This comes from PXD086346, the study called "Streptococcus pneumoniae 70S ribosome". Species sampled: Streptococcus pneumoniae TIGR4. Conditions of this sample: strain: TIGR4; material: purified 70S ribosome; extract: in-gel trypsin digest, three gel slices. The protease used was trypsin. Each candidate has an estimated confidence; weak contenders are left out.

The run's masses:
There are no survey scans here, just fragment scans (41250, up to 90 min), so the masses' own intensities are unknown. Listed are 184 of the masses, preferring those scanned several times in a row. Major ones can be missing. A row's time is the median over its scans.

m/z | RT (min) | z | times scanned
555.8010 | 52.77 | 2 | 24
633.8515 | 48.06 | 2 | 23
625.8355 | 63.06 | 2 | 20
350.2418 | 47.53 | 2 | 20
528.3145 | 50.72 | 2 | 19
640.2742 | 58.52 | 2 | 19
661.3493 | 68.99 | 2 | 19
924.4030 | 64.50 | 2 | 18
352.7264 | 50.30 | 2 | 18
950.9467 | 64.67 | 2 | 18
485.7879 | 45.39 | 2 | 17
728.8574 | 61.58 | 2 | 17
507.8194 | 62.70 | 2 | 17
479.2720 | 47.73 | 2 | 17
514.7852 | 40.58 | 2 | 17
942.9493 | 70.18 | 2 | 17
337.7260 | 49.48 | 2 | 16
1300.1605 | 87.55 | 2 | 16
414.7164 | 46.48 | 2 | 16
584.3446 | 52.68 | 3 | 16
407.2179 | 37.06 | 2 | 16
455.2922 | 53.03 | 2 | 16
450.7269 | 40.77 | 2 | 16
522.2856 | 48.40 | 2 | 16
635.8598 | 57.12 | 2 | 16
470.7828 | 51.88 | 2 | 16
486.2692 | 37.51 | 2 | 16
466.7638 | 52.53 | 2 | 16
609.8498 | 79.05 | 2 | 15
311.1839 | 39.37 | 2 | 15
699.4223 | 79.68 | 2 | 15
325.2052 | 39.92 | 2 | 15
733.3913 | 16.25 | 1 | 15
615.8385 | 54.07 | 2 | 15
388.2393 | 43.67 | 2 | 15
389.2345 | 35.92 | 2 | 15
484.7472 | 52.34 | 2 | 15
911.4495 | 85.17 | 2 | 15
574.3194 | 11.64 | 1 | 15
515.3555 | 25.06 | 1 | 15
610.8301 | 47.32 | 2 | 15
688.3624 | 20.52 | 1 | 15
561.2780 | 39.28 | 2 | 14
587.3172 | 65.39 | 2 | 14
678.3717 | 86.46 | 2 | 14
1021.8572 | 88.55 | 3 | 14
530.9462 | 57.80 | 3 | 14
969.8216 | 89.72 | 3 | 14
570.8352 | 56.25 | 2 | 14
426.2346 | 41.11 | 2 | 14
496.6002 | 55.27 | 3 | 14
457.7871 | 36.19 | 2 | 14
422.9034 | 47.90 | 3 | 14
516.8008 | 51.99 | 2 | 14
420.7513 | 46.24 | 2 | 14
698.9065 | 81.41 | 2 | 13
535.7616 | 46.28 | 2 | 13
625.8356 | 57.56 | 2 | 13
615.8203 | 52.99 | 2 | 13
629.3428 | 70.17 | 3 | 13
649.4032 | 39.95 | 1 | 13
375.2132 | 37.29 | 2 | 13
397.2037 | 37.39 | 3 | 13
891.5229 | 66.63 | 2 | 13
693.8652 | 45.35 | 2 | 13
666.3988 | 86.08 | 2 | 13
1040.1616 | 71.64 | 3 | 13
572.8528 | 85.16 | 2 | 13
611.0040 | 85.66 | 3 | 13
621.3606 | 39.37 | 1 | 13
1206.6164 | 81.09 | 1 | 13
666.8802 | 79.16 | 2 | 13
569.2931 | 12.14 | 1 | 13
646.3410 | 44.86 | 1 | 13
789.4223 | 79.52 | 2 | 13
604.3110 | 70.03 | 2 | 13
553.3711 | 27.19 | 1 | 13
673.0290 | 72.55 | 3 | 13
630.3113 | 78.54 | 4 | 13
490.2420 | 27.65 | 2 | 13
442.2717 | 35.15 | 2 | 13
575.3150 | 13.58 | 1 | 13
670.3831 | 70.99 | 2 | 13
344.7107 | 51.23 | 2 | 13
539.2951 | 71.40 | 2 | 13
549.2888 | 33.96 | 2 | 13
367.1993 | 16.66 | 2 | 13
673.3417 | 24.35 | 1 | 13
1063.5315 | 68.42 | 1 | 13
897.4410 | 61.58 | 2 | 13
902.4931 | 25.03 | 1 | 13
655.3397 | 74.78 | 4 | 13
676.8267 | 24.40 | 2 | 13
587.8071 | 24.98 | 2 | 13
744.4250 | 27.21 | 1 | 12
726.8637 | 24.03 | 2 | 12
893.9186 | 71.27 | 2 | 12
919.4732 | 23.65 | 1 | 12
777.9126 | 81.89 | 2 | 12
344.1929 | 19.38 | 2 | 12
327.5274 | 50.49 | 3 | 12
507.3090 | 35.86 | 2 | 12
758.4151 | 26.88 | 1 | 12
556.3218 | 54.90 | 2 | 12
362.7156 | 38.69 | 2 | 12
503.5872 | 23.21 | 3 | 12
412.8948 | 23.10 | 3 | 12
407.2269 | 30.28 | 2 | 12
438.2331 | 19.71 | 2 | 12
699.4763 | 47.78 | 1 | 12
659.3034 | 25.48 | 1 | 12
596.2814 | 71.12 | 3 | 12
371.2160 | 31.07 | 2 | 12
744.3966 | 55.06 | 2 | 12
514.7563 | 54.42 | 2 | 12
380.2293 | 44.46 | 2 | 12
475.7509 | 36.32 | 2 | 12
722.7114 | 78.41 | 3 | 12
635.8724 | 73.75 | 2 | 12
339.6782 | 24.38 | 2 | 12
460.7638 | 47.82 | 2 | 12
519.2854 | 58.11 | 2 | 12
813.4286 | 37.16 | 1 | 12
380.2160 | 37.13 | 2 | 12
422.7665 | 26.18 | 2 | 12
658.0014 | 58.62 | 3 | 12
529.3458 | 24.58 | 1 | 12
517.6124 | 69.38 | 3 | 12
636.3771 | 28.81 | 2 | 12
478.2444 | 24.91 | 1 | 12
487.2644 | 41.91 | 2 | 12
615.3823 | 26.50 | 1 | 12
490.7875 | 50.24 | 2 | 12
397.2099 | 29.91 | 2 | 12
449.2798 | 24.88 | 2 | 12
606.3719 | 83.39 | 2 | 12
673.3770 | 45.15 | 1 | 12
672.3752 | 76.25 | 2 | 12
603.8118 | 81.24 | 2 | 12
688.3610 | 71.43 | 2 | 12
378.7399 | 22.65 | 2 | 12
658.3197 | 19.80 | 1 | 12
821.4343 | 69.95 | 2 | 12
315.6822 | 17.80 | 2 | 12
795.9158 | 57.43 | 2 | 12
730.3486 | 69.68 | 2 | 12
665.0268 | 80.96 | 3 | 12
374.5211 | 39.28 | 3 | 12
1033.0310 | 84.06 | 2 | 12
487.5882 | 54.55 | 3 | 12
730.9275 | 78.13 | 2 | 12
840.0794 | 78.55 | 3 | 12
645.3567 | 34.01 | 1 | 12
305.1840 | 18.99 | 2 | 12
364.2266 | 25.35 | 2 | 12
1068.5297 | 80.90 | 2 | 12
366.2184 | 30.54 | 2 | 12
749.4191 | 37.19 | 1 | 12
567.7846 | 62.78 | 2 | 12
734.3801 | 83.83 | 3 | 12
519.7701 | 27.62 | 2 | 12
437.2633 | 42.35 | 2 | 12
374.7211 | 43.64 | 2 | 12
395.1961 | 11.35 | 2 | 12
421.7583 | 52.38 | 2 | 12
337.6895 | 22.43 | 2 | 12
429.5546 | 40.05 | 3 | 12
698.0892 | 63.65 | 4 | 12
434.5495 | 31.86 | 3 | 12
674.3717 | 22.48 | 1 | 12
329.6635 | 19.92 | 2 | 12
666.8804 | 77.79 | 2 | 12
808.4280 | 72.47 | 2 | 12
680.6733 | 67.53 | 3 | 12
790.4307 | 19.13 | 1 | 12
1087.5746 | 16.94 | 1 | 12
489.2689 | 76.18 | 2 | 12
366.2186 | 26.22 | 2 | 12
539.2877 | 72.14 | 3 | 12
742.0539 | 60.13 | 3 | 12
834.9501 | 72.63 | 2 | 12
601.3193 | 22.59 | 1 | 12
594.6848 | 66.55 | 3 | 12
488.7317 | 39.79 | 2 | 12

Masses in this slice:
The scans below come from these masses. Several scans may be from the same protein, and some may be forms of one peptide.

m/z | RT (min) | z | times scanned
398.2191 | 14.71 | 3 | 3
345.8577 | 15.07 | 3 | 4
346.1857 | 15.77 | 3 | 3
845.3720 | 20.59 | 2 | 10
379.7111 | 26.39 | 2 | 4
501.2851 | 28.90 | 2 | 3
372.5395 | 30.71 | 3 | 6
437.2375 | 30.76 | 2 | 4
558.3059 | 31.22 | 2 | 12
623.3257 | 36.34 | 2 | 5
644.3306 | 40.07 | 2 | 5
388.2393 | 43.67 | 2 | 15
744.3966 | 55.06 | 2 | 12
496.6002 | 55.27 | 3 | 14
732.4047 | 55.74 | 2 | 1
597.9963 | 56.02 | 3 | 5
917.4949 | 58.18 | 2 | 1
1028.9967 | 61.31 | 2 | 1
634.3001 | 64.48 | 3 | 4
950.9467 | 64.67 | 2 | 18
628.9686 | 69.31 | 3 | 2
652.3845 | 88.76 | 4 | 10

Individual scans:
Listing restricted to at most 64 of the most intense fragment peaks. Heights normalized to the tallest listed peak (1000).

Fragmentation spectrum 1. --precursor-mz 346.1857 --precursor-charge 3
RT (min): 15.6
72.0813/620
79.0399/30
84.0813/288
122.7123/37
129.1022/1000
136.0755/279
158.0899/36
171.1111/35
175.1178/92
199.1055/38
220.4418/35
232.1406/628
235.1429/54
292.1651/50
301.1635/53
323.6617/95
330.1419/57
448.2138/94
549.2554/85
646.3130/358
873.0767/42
Proposed peptide: VYKPTTN[Deamidated]GR
Posterior probability: 0.99
From: Large ribosomal subunit protein uL2 (rplB, Q97SV2)
Labelled peaks: 72.08 is V immonium, 84.08 is K-NH3 immonium, 136.08 is Y immonium, 158.09 is y(1)-NH3, 171.11 is int PT-CO, 175.12 is y(1), 199.11 is int PT, 232.14 is y(2), 235.14 is a(2), 292.17 is int YK, 323.66 is y(6)^2+, 330.14 is y(3)-NH3, 448.21 is y(4), 549.26 is y(5), 646.31 is y(6)

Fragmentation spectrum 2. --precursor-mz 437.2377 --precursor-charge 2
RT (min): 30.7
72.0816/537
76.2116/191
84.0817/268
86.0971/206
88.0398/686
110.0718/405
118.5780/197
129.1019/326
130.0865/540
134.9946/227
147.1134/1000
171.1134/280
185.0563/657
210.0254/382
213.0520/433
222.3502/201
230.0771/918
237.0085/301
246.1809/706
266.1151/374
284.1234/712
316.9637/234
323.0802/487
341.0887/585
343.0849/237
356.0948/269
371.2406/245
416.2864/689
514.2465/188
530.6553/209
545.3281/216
Proposed peptide: DNVEAVVK
Posterior probability: 0.99
From: Large ribosomal subunit protein uL2 (rplB, Q97SV2)
Labelled peaks: 72.08 is V immonium, 84.08 is K-NH3 immonium, 88.04 is a(1), 129.10 is y(1)-H2O, 130.09 is y(1)-NH3, 147.11 is y(1), 171.11 is int AV, 213.05 is b(2)-NH3, 230.08 is b(2), 246.18 is y(2), 416.29 is y(4), 545.33 is y(5)

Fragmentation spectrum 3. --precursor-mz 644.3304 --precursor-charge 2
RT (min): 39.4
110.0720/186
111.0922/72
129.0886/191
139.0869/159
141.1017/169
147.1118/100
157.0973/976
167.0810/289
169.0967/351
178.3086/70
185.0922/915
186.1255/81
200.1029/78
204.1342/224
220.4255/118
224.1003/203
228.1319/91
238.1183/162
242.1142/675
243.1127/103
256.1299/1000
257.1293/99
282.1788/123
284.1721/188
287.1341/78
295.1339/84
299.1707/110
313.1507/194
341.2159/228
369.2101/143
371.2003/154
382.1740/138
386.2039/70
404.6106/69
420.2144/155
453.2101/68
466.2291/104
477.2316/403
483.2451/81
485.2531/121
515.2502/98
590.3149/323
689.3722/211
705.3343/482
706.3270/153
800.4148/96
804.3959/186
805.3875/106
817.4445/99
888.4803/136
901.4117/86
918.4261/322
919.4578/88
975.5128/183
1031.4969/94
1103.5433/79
Proposed peptide: [Acetyl]-AAGASAQVLGSEGK
Posterior probability: 0.85
From: Large ribosomal subunit protein uL2 (rplB, Q97SV2)
Labelled peaks: 147.11 is y(1), 157.10 is a(2), 167.08 is b(2)-H2O, 185.09 is b(2), 186.13 is y(2)-H2O, 200.10 is int AQ, 204.13 is y(2), 224.10 is b(3)-H2O, 242.11 is b(3), 287.13 is int SAQ, 299.17 is int AQV, 313.15 is b(4), 341.22 is int QVL, 382.17 is b(5)-H2O, 386.20 is int SAQV, 453.21 is b(6)-H2O, 477.23 is y(5), 590.31 is y(6), 800.41 is y(8)-NH3, 817.44 is y(8), 888.48 is y(9), 975.51 is y(10)

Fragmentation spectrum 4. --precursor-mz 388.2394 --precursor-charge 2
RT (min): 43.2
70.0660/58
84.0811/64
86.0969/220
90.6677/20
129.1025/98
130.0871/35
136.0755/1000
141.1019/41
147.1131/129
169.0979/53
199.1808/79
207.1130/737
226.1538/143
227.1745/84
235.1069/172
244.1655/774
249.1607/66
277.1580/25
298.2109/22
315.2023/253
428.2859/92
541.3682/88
Proposed peptide: AYIIAPK
Posterior probability: 0.99
From: Large ribosomal subunit protein uL2 (rplB, Q97SV2)
Labelled peaks: 70.07 is P immonium, 84.08 is K-NH3 immonium, 86.10 is L/I immonium, 129.10 is y(1)-H2O, 130.09 is y(1)-NH3, 136.08 is Y immonium, 141.10 is int AP-CO, 147.11 is y(1), 169.10 is int AP, 199.18 is int II-CO, 207.11 is a(2), 226.15 is y(2)-H2O, 227.17 is int II, 235.11 is b(2), 244.17 is y(2), 298.21 is int IIA, 315.20 is y(3), 428.29 is y(4), 541.37 is y(5)

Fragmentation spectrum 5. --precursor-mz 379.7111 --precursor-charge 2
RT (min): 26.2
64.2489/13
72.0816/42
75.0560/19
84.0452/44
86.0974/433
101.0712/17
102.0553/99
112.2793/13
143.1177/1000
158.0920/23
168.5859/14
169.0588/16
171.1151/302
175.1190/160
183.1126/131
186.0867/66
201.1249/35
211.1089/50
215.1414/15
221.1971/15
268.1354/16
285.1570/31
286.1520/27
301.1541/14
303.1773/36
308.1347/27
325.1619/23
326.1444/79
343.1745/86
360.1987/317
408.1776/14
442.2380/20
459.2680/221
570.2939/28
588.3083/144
Proposed peptide: GLEVGQR
Posterior probability: 0.99
From: Large ribosomal subunit protein uL2 (rplB, Q97SV2)
Labelled peaks: 72.08 is V immonium, 84.05 is E-H2O immonium, 86.10 is L/I immonium, 101.07 is Q immonium, 102.06 is E immonium, 143.12 is a(2), 158.09 is y(1)-NH3, 171.12 is b(2), 175.12 is y(1), 186.09 is int GQ, 285.16 is int VGQ, 286.15 is y(2)-NH3, 303.18 is y(2), 343.17 is y(3)-NH3, 360.20 is y(3), 442.24 is y(4)-NH3, 459.27 is y(4), 570.29 is y(5)-H2O, 588.31 is y(5)

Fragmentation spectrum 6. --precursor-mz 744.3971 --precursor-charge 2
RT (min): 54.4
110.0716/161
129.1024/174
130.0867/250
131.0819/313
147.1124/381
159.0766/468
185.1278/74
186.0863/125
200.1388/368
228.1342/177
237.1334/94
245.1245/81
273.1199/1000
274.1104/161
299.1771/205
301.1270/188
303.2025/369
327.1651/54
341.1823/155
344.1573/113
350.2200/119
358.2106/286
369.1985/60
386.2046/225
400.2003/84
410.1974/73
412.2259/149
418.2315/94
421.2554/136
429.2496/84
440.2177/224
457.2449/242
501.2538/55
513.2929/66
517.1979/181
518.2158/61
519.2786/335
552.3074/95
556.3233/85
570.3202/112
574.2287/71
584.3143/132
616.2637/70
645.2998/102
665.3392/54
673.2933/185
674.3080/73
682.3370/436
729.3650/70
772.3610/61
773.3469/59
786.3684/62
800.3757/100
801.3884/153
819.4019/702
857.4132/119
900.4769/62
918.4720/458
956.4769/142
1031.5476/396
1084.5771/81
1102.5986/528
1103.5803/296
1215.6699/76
Proposed peptide: SANIALVHYTDGVK
Posterior probability: 0.99
From: Large ribosomal subunit protein uL2 (rplB, Q97SV2)
Labelled peaks: 110.07 is H immonium, 129.10 is y(1)-H2O, 130.09 is y(1)-NH3, 131.08 is a(2), 147.11 is y(1), 159.08 is b(2), 185.13 is int IA, 186.09 is int AN, 200.14 is int NI-CO, 228.13 is int NI, 237.13 is int VH, 245.12 is a(3), 273.12 is b(3), 303.20 is y(3), 350.22 is int LVH, 358.21 is a(4), 386.20 is b(4), 400.20 is int VHY, 410.20 is y(7)^2+, 418.23 is y(4), 421.26 is int ALVH, 429.25 is a(5), 440.22 is b(5)-NH3, 457.24 is b(5), 519.28 is y(5), 552.31 is b(6)-H2O, 570.32 is b(6), 682.34 is y(6), 801.39 is y(7)-H2O, 819.40 is y(7), 918.47 is y(8), 1031.55 is y(9), 1084.58 is y(10)-H2O, 1102.60 is y(10), 1215.67 is y(11)

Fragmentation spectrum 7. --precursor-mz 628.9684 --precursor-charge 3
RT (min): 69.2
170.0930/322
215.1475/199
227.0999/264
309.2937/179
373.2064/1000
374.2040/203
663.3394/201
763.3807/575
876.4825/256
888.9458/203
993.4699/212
Proposed peptide: NMTSLDFAEITTSTPEK
Posterior probability: 0.60
From: Large ribosomal subunit protein uL2 (rplB, Q97SV2), if the peptide is right
Labelled peaks: 373.21 is y(3), 763.38 is y(7), 876.48 is y(8)

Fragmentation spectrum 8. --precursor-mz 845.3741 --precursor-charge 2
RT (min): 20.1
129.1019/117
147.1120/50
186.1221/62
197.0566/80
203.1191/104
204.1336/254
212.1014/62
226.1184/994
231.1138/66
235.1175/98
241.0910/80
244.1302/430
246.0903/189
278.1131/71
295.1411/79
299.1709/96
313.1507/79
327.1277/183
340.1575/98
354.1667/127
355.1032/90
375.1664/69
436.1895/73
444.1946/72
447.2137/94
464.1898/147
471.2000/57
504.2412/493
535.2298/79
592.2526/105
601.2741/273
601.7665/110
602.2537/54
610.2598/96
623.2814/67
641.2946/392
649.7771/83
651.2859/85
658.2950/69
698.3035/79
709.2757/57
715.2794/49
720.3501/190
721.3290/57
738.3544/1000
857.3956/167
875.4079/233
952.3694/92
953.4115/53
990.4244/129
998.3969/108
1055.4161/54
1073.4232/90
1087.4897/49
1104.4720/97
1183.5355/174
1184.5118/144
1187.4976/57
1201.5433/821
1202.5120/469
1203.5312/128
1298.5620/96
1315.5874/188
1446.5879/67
Proposed peptide: GSVMNPNDHPHGGGEGK
Posterior probability: 0.99
From: Large ribosomal subunit protein uL2 (rplB, Q97SV2)
Labelled peaks: 129.10 is y(1)-H2O, 147.11 is y(1), 186.12 is y(2)-H2O, 203.12 is int VM-CO, 204.13 is y(2), 212.10 is int NP, 226.12 is b(3)-H2O, 231.11 is int VM, 235.12 is int HP, 244.13 is b(3), 246.09 is int MN, 327.13 is int PND, 375.17 is b(4), 447.21 is y(5), 464.19 is int PNDH, 471.20 is b(5)-H2O, 504.24 is y(6), 601.27 is y(12)^2+, 623.28 is y(7)-H2O, 641.29 is y(7), 649.78 is y(13)-NH3^2+, 658.30 is y(13)^2+, 720.35 is y(8)-H2O, 721.33 is y(8)-NH3, 738.35 is y(8), 857.40 is y(9)-H2O, 875.41 is y(9), 990.42 is y(10), 1104.47 is y(11), 1183.54 is y(12)-H2O, 1184.51 is y(12)-NH3, 1201.54 is y(12), 1298.56 is y(13)-NH3, 1315.59 is y(13)

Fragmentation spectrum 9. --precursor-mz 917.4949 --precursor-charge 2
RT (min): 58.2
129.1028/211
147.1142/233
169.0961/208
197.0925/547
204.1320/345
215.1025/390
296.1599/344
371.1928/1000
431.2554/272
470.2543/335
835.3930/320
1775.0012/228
Proposed peptide: [Acetyl]-ATVGVVGNEQHGLVNLGK
Posterior probability: 0.40
From: Large ribosomal subunit protein uL2 (rplB, Q97SV2), if the peptide is right
Labelled peaks: 129.10 is y(1)-H2O, 147.11 is y(1), 197.09 is b(2)-H2O, 204.13 is y(2), 215.10 is b(2), 296.16 is b(3)-H2O, 371.19 is b(4), 431.26 is y(4), 470.25 is b(5)

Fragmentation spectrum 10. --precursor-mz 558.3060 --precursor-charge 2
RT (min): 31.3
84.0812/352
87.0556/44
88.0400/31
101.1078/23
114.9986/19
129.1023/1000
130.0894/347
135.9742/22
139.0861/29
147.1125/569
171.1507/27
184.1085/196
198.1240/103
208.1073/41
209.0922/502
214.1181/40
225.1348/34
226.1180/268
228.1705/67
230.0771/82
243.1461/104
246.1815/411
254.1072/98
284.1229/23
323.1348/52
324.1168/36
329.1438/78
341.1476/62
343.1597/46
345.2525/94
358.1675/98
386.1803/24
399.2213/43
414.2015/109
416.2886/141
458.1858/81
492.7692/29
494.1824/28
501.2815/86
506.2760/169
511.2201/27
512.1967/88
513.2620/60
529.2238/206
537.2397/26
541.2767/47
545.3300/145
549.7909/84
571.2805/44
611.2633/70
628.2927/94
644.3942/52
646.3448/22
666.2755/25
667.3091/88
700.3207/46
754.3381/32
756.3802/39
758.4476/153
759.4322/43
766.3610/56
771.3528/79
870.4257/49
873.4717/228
Against scan 2, the neutral mass is about 242.14 Da heavier. The peaks in common include scan 2's y(1), y(2), y(4) and y(5).
Proposed peptide: NKDNVEAVVK
Posterior probability: 0.99
From: Large ribosomal subunit protein uL2 (rplB, Q97SV2)
Labelled peaks: 84.08 is K-NH3 immonium, 87.06 is a(1), 88.04 is D immonium, 101.11 is K immonium, 129.10 is y(1)-H2O, 147.11 is y(1), 225.13 is b(2)-H2O, 226.12 is b(2)-NH3, 228.17 is y(2)-H2O, 243.15 is b(2), 246.18 is y(2), 329.14 is int DNV, 341.15 is b(3)-NH3, 343.16 is int NVE, 345.25 is y(3), 358.17 is b(3), 386.18 is b(7)^2+, 399.22 is int VEAV, 416.29 is y(4), 458.19 is int DNVE, 492.77 is y(9)-NH3^2+, 501.28 is y(9)^2+, 545.33 is y(5), 549.79 is parent-NH3^2+, 571.28 is b(5), 644.39 is y(6), 700.32 is b(6), 754.34 is b(7)-NH3, 758.45 is y(7), 771.35 is b(7), 870.43 is b(8), 873.47 is y(8)

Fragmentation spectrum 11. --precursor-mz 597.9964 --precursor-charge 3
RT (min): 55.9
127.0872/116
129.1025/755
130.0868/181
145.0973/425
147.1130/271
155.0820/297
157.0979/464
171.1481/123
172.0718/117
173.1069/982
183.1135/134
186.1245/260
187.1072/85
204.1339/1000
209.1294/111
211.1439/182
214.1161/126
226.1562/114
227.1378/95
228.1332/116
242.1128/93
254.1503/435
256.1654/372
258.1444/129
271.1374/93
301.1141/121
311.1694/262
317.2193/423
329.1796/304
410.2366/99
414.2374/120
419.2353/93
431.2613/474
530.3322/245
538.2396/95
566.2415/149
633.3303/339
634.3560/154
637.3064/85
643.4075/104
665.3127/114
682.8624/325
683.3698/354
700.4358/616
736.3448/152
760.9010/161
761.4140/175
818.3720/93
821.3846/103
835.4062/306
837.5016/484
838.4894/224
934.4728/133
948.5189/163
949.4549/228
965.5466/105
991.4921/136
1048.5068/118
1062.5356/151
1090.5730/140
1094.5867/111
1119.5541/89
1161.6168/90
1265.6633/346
Proposed peptide: ATVGVVGNEQHGLVNLGK
Posterior probability: 0.99
From: Large ribosomal subunit protein uL2 (rplB, Q97SV2)
Labelled peaks: 129.10 is y(1)-H2O, 130.09 is y(1)-NH3, 145.10 is a(2), 147.11 is y(1), 155.08 is b(2)-H2O, 157.10 is int VG, 172.07 is int GN, 186.12 is y(2)-H2O, 187.11 is y(2)-NH3, 204.13 is y(2), 214.12 is int VN, 228.13 is int NL, 254.15 is b(3)-H2O, 256.17 is int VGV, 258.14 is int TVG, 271.14 is int VGN, 301.11 is int GNE, 311.17 is b(4)-H2O, 317.22 is y(3), 329.18 is b(4), 410.24 is b(5)-H2O, 414.24 is y(4)-NH3, 431.26 is y(4), 530.33 is y(5), 633.33 is y(12)^2+, 643.41 is y(6), 682.86 is y(13)^2+, 683.37 is y(13)^2+ isotope, 700.44 is y(7), 760.90 is y(15)^2+, 837.50 is y(8), 948.52 is y(9)-NH3, 965.55 is y(9), 1094.59 is y(10), 1265.66 is y(12)

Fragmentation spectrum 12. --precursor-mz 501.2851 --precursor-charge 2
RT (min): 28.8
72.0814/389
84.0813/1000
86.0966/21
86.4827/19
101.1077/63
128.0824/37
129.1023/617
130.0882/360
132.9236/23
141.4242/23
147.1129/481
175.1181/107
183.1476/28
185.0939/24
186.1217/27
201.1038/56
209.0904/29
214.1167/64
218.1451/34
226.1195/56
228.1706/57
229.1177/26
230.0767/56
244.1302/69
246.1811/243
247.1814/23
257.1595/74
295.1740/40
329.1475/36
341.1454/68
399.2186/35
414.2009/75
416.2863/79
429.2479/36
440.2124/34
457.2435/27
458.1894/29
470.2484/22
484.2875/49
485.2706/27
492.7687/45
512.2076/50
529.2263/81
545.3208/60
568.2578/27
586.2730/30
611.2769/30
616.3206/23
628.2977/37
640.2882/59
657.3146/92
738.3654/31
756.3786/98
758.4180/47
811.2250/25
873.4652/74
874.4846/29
Relative to scan 10, the neutral mass is about 114.04 Da lighter. Recurring here: that scan's y(1), y(2), y(4), y(5) and y(8). Shifted by that mass: scan 10's b(3) to 244.13 (b(2) here), b(5) to 457.24 (b(4) here), b(6) to 586.27 (b(5) here), b(7) to 657.31 (b(6) here), b(8) to 756.38 (b(7) here).
Proposed peptide: KDNVEAVVK
Posterior probability: 0.99
From: Large ribosomal subunit protein uL2 (rplB, Q97SV2)
Labelled peaks: 72.08 is V immonium, 84.08 is K-NH3 immonium, 101.11 is a(1), 129.10 is y(1)-H2O, 130.09 is y(1)-NH3, 147.11 is y(1), 186.12 is int NV-CO, 214.12 is int NV, 226.12 is b(2)-H2O, 228.17 is y(2)-H2O, 229.12 is int VE, 230.08 is int DN, 244.13 is b(2), 246.18 is y(2), 329.15 is int DNV, 341.15 is b(3)-NH3, 414.20 is int NVEA, 416.29 is y(4), 429.25 is a(4), 440.21 is b(4)-NH3, 457.24 is b(4), 458.19 is int DNVE, 492.77 is parent-NH3^2+, 545.32 is y(5), 586.27 is b(5), 640.29 is b(6)-NH3, 657.31 is b(6), 738.37 is b(7)-H2O, 756.38 is b(7), 873.47 is y(8)

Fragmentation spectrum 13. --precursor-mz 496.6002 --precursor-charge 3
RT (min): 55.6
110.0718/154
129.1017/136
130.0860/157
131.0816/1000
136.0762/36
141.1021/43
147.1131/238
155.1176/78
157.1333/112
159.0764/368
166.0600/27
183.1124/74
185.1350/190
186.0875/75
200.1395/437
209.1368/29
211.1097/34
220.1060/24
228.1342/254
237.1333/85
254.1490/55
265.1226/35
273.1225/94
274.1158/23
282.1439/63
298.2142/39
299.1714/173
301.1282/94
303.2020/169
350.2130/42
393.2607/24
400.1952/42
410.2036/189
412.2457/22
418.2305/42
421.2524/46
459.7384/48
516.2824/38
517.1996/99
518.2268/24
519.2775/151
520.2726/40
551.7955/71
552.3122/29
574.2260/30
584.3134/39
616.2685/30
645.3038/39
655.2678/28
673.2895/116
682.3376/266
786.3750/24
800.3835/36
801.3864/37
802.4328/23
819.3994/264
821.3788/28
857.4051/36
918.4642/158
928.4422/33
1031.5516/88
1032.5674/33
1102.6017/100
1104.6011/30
Same neutral mass as scan 6, in a different charge state. Shared peaks include that scan's y(4), y(5), y(6), y(7), y(7)^2+, y(8), y(9) and y(10).
Proposed peptide: SANIALVHYTDGVK
Posterior probability: 0.99
From: Large ribosomal subunit protein uL2 (rplB, Q97SV2)
Labelled peaks: 110.07 is H immonium, 129.10 is y(1)-H2O, 130.09 is y(1)-NH3, 131.08 is a(2), 136.08 is Y immonium, 147.11 is y(1), 159.08 is b(2), 186.09 is int AN, 200.14 is int NI-CO, 228.13 is int NI, 237.13 is int VH, 273.12 is b(3), 298.21 is int IAL, 299.17 is int ANI, 301.13 is int HY, 303.20 is y(3), 400.20 is int VHY, 410.20 is y(7)^2+, 418.23 is y(4), 459.74 is y(8)^2+, 516.28 is y(9)^2+, 519.28 is y(5), 551.80 is y(10)^2+, 552.31 is b(6)-H2O, 682.34 is y(6), 801.39 is y(7)-H2O, 819.40 is y(7), 918.46 is y(8), 1031.55 is y(9), 1102.60 is y(10)

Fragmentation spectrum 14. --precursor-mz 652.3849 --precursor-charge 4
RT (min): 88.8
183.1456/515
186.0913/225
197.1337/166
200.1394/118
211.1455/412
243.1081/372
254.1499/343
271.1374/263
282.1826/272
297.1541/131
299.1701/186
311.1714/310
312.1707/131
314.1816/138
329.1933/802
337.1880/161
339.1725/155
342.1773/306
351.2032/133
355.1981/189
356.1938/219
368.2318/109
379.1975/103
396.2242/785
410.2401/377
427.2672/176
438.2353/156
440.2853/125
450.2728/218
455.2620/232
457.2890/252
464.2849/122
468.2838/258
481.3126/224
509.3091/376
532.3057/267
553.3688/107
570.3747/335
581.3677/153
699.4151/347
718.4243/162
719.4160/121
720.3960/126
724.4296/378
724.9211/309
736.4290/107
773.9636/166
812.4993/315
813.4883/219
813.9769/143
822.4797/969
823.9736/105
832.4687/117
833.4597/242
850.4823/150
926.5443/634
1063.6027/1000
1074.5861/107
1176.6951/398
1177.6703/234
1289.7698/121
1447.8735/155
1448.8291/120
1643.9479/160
Proposed peptide: VGNALPLANIPVGTLIHNIELKPGR
Posterior probability: 0.99
From: Large ribosomal subunit protein uL2 (rplB, Q97SV2)
Labelled peaks: 211.15 is int LP, 243.11 is int GNA, 254.15 is int PVG, 271.14 is b(3), 282.18 is int ALP, 299.17 is int NAL, 312.17 is y(3)-NH3, 314.18 is a(4), 329.19 is y(3), 342.18 is b(4), 355.20 is int PVGT, 356.19 is int GNAL, 396.22 is int NALP, 427.27 is a(5), 438.24 is b(5)-NH3, 455.26 is b(5), 457.29 is y(4), 464.28 is y(12)^3+, 468.28 is int ELKP, 509.31 is int PLANI, 532.31 is y(9)^2+, 570.37 is y(5), 581.37 is int PVGTLI, 699.42 is y(6), 718.42 is b(8)-H2O, 719.42 is b(8)-NH3, 724.43 is y(13)^2+, 736.43 is b(8), 773.96 is y(14)^2+, 812.50 is y(7), 813.49 is y(15)-H2O^2+, 813.98 is y(15)-NH3^2+, 822.48 is y(15)^2+, 832.47 is b(9)-H2O, 833.46 is b(9)-NH3, 850.48 is b(9), 926.54 is y(8), 1063.60 is y(9), 1176.70 is y(10), 1289.77 is y(11), 1643.95 is y(15)

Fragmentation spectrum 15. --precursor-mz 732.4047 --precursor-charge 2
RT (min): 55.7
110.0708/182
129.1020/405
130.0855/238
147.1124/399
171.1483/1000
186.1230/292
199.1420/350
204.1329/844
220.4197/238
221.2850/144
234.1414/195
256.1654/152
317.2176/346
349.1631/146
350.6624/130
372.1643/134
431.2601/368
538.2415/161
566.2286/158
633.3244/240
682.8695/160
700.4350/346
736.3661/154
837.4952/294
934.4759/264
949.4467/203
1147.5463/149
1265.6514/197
Relative to scan 11, the neutral mass is about 328.17 Da lighter. Recurring here: scan 11's y(2), y(3), y(4), y(7), y(8), y(12), y(12)^2+ and y(13)^2+.
Proposed peptide: VVGNEQHGLVNLGK
Posterior probability: 0.99
From: Large ribosomal subunit protein uL2 (rplB, Q97SV2)
Labelled peaks: 110.07 is H immonium, 129.10 is y(1)-H2O, 130.09 is y(1)-NH3, 147.11 is y(1), 171.15 is a(2), 186.12 is y(2)-H2O, 199.14 is b(2), 204.13 is y(2), 256.17 is b(3), 317.22 is y(3), 431.26 is y(4), 633.32 is y(12)^2+, 682.87 is y(13)^2+, 700.44 is y(7), 837.50 is y(8), 934.48 is b(9), 1265.65 is y(12)

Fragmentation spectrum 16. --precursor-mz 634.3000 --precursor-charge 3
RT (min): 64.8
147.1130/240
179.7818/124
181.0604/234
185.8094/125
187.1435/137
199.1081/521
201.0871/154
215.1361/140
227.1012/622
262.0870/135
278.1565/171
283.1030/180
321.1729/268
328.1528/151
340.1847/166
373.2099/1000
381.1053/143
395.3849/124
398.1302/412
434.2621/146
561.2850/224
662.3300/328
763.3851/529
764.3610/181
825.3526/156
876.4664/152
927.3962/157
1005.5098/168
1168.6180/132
Proposed peptide: NM[Oxidation]TSLDFAEITTSTPEK
Posterior probability: 0.99
From: Large ribosomal subunit protein uL2 (rplB, Q97SV2)
Labelled peaks: 147.11 is y(1), 199.11 is int TP, 201.09 is int AE, 227.10 is int PE, 262.09 is b(2), 328.15 is int TPE, 373.21 is y(3), 561.29 is y(5), 662.33 is y(6), 763.39 is y(7), 825.35 is b(7), 876.47 is y(8), 1005.51 is y(9)

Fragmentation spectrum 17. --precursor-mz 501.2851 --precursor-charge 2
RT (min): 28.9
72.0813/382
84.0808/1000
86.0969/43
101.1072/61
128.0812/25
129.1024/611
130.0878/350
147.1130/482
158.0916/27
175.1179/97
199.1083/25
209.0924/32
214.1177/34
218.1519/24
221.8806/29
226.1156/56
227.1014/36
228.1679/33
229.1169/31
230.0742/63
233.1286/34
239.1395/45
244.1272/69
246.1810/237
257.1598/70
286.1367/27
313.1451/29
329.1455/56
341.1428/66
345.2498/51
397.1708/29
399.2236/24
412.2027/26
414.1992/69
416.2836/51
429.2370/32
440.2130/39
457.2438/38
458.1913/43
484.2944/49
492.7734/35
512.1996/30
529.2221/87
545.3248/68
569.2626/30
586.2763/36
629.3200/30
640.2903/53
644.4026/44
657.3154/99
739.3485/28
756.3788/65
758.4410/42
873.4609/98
The same precursor as scan 12 and at about the same time. Shared peaks include that scan's b(5), b(6), b(7), y(1), y(2), y(4), y(5) and y(8).
Proposed peptide: KDNVEAVVK
Posterior probability: 0.99
From: Large ribosomal subunit protein uL2 (rplB, Q97SV2)
Labelled peaks: 72.08 is V immonium, 84.08 is K-NH3 immonium, 101.11 is a(1), 129.10 is y(1)-H2O, 130.09 is y(1)-NH3, 147.11 is y(1), 214.12 is int NV, 226.12 is b(2)-H2O, 227.10 is b(2)-NH3, 228.17 is y(2)-H2O, 229.12 is int VE, 230.07 is int DN, 244.13 is b(2), 246.18 is y(2), 329.15 is int DNV, 341.14 is b(3)-NH3, 345.25 is y(3), 399.22 is int VEAV, 416.28 is y(4), 440.21 is b(4)-NH3, 457.24 is b(4), 492.77 is parent-NH3^2+, 545.32 is y(5), 569.26 is b(5)-NH3, 586.28 is b(5), 629.32 is a(6), 640.29 is b(6)-NH3, 644.40 is y(6), 657.32 is b(6), 739.35 is b(7)-NH3, 756.38 is b(7), 758.44 is y(7), 873.46 is y(8)

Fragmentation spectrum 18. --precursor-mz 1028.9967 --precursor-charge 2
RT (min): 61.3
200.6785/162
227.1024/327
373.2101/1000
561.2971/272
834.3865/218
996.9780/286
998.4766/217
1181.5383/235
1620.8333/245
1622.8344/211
Proposed peptide: RNM[Oxidation]TSLDFAEITTSTPEK
Posterior probability: 0.60
From: Large ribosomal subunit protein uL2 (rplB, Q97SV2), if the peptide is right
Labelled peaks: 227.10 is int PE, 373.21 is y(3), 561.30 is y(5), 834.39 is b(7), 1181.54 is b(10)

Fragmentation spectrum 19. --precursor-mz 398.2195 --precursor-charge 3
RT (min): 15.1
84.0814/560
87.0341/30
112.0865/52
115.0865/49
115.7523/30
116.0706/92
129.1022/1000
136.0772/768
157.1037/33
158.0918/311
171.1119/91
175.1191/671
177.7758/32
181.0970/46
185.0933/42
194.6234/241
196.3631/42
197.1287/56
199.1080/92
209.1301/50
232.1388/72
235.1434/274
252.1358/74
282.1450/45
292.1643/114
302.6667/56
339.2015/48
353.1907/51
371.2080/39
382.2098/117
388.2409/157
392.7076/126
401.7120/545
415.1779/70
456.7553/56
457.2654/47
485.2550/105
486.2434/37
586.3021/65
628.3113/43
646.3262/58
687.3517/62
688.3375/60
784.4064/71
Compared with scan 1, this peptide measures about 156.10 Da heavier. The peaks in common include scan 1's y(1). Moved by the same mass, divided by the ion's charge: that scan's y(2) to 388.24 (y(3) here), y(6)^2+ to 401.71 (y(7)^2+ here).
Proposed peptide: VYKPTTN[Deamidated]GRR
Posterior probability: 0.99
From: Large ribosomal subunit protein uL2 (rplB, Q97SV2)
Labelled peaks: 84.08 is K-NH3 immonium, 112.09 is R-NH3 immonium, 136.08 is Y immonium, 158.09 is y(1)-NH3, 171.11 is int PT-CO, 175.12 is y(1), 181.10 is int PT-H2O, 194.62 is y(3)^2+, 199.11 is int PT, 235.14 is a(2), 252.14 is y(4)^2+, 292.16 is int YK, 302.67 is y(5)^2+, 353.19 is y(6)^2+, 371.21 is y(3)-NH3, 388.24 is y(3), 392.71 is y(7)-H2O^2+, 401.71 is y(7)^2+, 456.76 is y(8)-H2O^2+, 485.26 is y(4)-H2O, 486.24 is y(4)-NH3, 586.30 is y(5)-H2O, 687.35 is y(6)-H2O, 688.34 is y(6)-NH3, 784.41 is y(7)-H2O

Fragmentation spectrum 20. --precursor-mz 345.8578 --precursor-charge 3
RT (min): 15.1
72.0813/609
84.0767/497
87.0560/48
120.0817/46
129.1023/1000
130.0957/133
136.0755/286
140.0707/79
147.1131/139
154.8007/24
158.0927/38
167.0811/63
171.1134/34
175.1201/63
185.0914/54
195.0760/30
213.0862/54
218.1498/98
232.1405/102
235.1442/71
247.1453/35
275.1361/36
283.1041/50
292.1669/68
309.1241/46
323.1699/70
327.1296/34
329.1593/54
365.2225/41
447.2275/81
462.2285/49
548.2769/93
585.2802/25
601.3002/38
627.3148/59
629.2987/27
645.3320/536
Relative to scan 1, this peptide measures about 0.98 Da lighter. Recurring here: scan 1's y(1) and y(2). Shifted by that mass, divided by the ion's charge: scan 1's y(4) to 447.23, y(5) to 548.28, y(6) to 645.33, y(6)^2+ to 323.17.
Proposed peptide: VYKPTTNGR
Posterior probability: 0.99
From: Large ribosomal subunit protein uL2 (rplB, Q97SV2)
Labelled peaks: 72.08 is V immonium, 87.06 is N immonium, 136.08 is Y immonium, 158.09 is y(1)-NH3, 175.12 is y(1), 232.14 is y(2), 235.14 is a(2), 292.17 is int YK, 323.17 is y(6)^2+, 329.16 is y(3)-NH3, 447.23 is y(4), 548.28 is y(5), 627.31 is y(6)-H2O, 645.33 is y(6)

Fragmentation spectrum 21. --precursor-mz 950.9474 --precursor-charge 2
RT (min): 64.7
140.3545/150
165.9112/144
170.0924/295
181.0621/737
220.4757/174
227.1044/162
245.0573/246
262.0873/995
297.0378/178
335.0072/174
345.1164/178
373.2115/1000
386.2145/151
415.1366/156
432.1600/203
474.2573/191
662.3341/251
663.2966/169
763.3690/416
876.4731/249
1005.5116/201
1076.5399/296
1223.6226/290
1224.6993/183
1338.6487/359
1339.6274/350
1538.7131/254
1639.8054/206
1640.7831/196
Same neutral mass as scan 16, at another charge and at about the same time. The peaks in common include that scan's b(2), y(3), y(6), y(7), y(8) and y(9).
Proposed peptide: NM[Oxidation]TSLDFAEITTSTPEK
Posterior probability: 0.99
From: Large ribosomal subunit protein uL2 (rplB, Q97SV2)
Labelled peaks: 227.10 is int PE, 245.06 is b(2)-NH3, 262.09 is b(2), 345.12 is b(3)-H2O, 373.21 is y(3), 432.16 is b(4)-H2O, 474.26 is y(4), 662.33 is y(6), 763.37 is y(7), 876.47 is y(8), 1005.51 is y(9), 1076.54 is y(10), 1223.62 is y(11), 1338.65 is y(12), 1639.81 is y(15)

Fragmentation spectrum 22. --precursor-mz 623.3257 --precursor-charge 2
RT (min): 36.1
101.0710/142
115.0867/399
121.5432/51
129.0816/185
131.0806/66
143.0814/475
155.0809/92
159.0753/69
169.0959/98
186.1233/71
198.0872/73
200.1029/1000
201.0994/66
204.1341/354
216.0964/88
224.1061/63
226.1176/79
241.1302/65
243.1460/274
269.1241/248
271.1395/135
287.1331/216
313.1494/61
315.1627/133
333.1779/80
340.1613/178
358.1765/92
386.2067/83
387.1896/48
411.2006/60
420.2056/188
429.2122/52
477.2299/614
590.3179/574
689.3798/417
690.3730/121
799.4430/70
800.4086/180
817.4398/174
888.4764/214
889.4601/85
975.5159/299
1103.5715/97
Against scan 3, the neutral mass is about 42.01 Da lighter. Shared peaks include that scan's y(2), y(5), y(6), y(8), y(9) and y(10). Shifted by that mass: that scan's b(2) to 143.08, b(3) to 200.10, b(4) to 271.14.
Proposed peptide: AAGASAQVLGSEGK
Posterior probability: 0.99
From: Large ribosomal subunit protein uL2 (rplB, Q97SV2)
Labelled peaks: 101.07 is Q immonium, 115.09 is a(2), 131.08 is int AS-CO, 143.08 is b(2), 159.08 is int AS, 186.12 is y(2)-H2O, 198.09 is int GAS-H2O, 200.10 is b(3), 204.13 is y(2), 216.10 is int GAS, 243.15 is a(4), 269.12 is int SAQ-H2O, 271.14 is b(4), 287.13 is int SAQ, 315.16 is y(3)-H2O, 333.18 is y(3), 340.16 is b(5)-H2O, 358.18 is b(5), 387.19 is int LGSE, 411.20 is b(6)-H2O, 420.21 is y(4), 429.21 is b(6), 477.23 is y(5), 590.32 is y(6), 689.38 is y(7), 799.44 is y(8)-H2O, 800.41 is y(8)-NH3, 817.44 is y(8), 888.48 is y(9), 975.52 is y(10), 1103.57 is y(12)

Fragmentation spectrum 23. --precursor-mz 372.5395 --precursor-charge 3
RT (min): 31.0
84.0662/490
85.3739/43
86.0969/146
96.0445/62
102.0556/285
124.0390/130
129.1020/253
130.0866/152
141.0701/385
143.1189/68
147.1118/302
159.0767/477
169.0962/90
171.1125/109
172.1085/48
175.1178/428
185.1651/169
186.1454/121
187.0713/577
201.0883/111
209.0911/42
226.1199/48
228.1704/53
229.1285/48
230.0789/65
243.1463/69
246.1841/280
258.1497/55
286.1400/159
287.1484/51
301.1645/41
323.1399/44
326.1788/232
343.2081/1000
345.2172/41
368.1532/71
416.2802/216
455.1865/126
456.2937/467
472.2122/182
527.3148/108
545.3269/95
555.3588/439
Same neutral mass as scan 10, in a different charge state and at about the same time. The peaks in common include that scan's b(2), y(1), y(2), y(4) and y(5).
Proposed peptide: NKDNVEAVVK
Posterior probability: 0.99
From: Large ribosomal subunit protein uL2 (rplB, Q97SV2)
Labelled peaks: 102.06 is E immonium, 129.10 is y(1)-H2O, 130.09 is y(1)-NH3, 147.11 is y(1), 226.12 is b(2)-NH3, 228.17 is y(2)-H2O, 243.15 is b(2), 246.18 is y(2), 286.14 is b(5)^2+, 416.28 is y(4), 455.19 is b(4)-NH3, 472.21 is b(4), 527.31 is y(5)-H2O, 545.33 is y(5)

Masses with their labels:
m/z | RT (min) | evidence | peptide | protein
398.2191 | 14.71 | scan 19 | VYKPTTN[Deamidated]GRR | rplB
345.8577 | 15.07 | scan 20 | VYKPTTNGR | rplB
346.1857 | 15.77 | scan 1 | VYKPTTN[Deamidated]GR | rplB
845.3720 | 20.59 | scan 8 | GSVMNPNDHPHGGGEGK | rplB
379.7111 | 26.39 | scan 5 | GLEVGQR | rplB
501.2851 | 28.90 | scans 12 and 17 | KDNVEAVVK | rplB
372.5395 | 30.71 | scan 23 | NKDNVEAVVK | rplB
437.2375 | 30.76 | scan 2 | DNVEAVVK | rplB
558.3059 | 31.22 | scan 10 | NKDNVEAVVK | rplB
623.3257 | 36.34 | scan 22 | AAGASAQVLGSEGK | rplB
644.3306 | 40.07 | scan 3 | [Acetyl]-AAGASAQVLGSEGK | rplB
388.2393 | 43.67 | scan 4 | AYIIAPK | rplB
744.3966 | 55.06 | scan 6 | SANIALVHYTDGVK | rplB
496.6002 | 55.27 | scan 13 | SANIALVHYTDGVK | rplB
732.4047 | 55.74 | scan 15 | VVGNEQHGLVNLGK | rplB
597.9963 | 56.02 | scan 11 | ATVGVVGNEQHGLVNLGK | rplB
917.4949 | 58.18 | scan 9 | [Acetyl]-ATVGVVGNEQHGLVNLGK (only a guess) | rplB, if the peptide is right
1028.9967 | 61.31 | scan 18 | RNM[Oxidation]TSLDFAEITTSTPEK (uncertain) | rplB, if the peptide is right
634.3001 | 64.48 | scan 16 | NM[Oxidation]TSLDFAEITTSTPEK | rplB
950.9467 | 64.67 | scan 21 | NM[Oxidation]TSLDFAEITTSTPEK | rplB
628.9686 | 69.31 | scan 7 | NMTSLDFAEITTSTPEK (uncertain) | rplB, if the peptide is right
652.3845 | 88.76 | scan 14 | VGNALPLANIPVGTLIHNIELKPGR | rplB

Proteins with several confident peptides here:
- Scans 1, 2, 3, 4, 5, 6, 8, 10, 11, 12, 13, 14, 15, 16, 17, 19, 20, 21, 22 and 23: 14 peptides of Large ribosomal subunit protein uL2 (rplB, Q97SV2). These scans cover residues 5-31, 70-79, 88-115, 126-150, 157-170, 190-207 and 222-238 of its 277 residues. Scans 7, 9 and 18 may belong here too.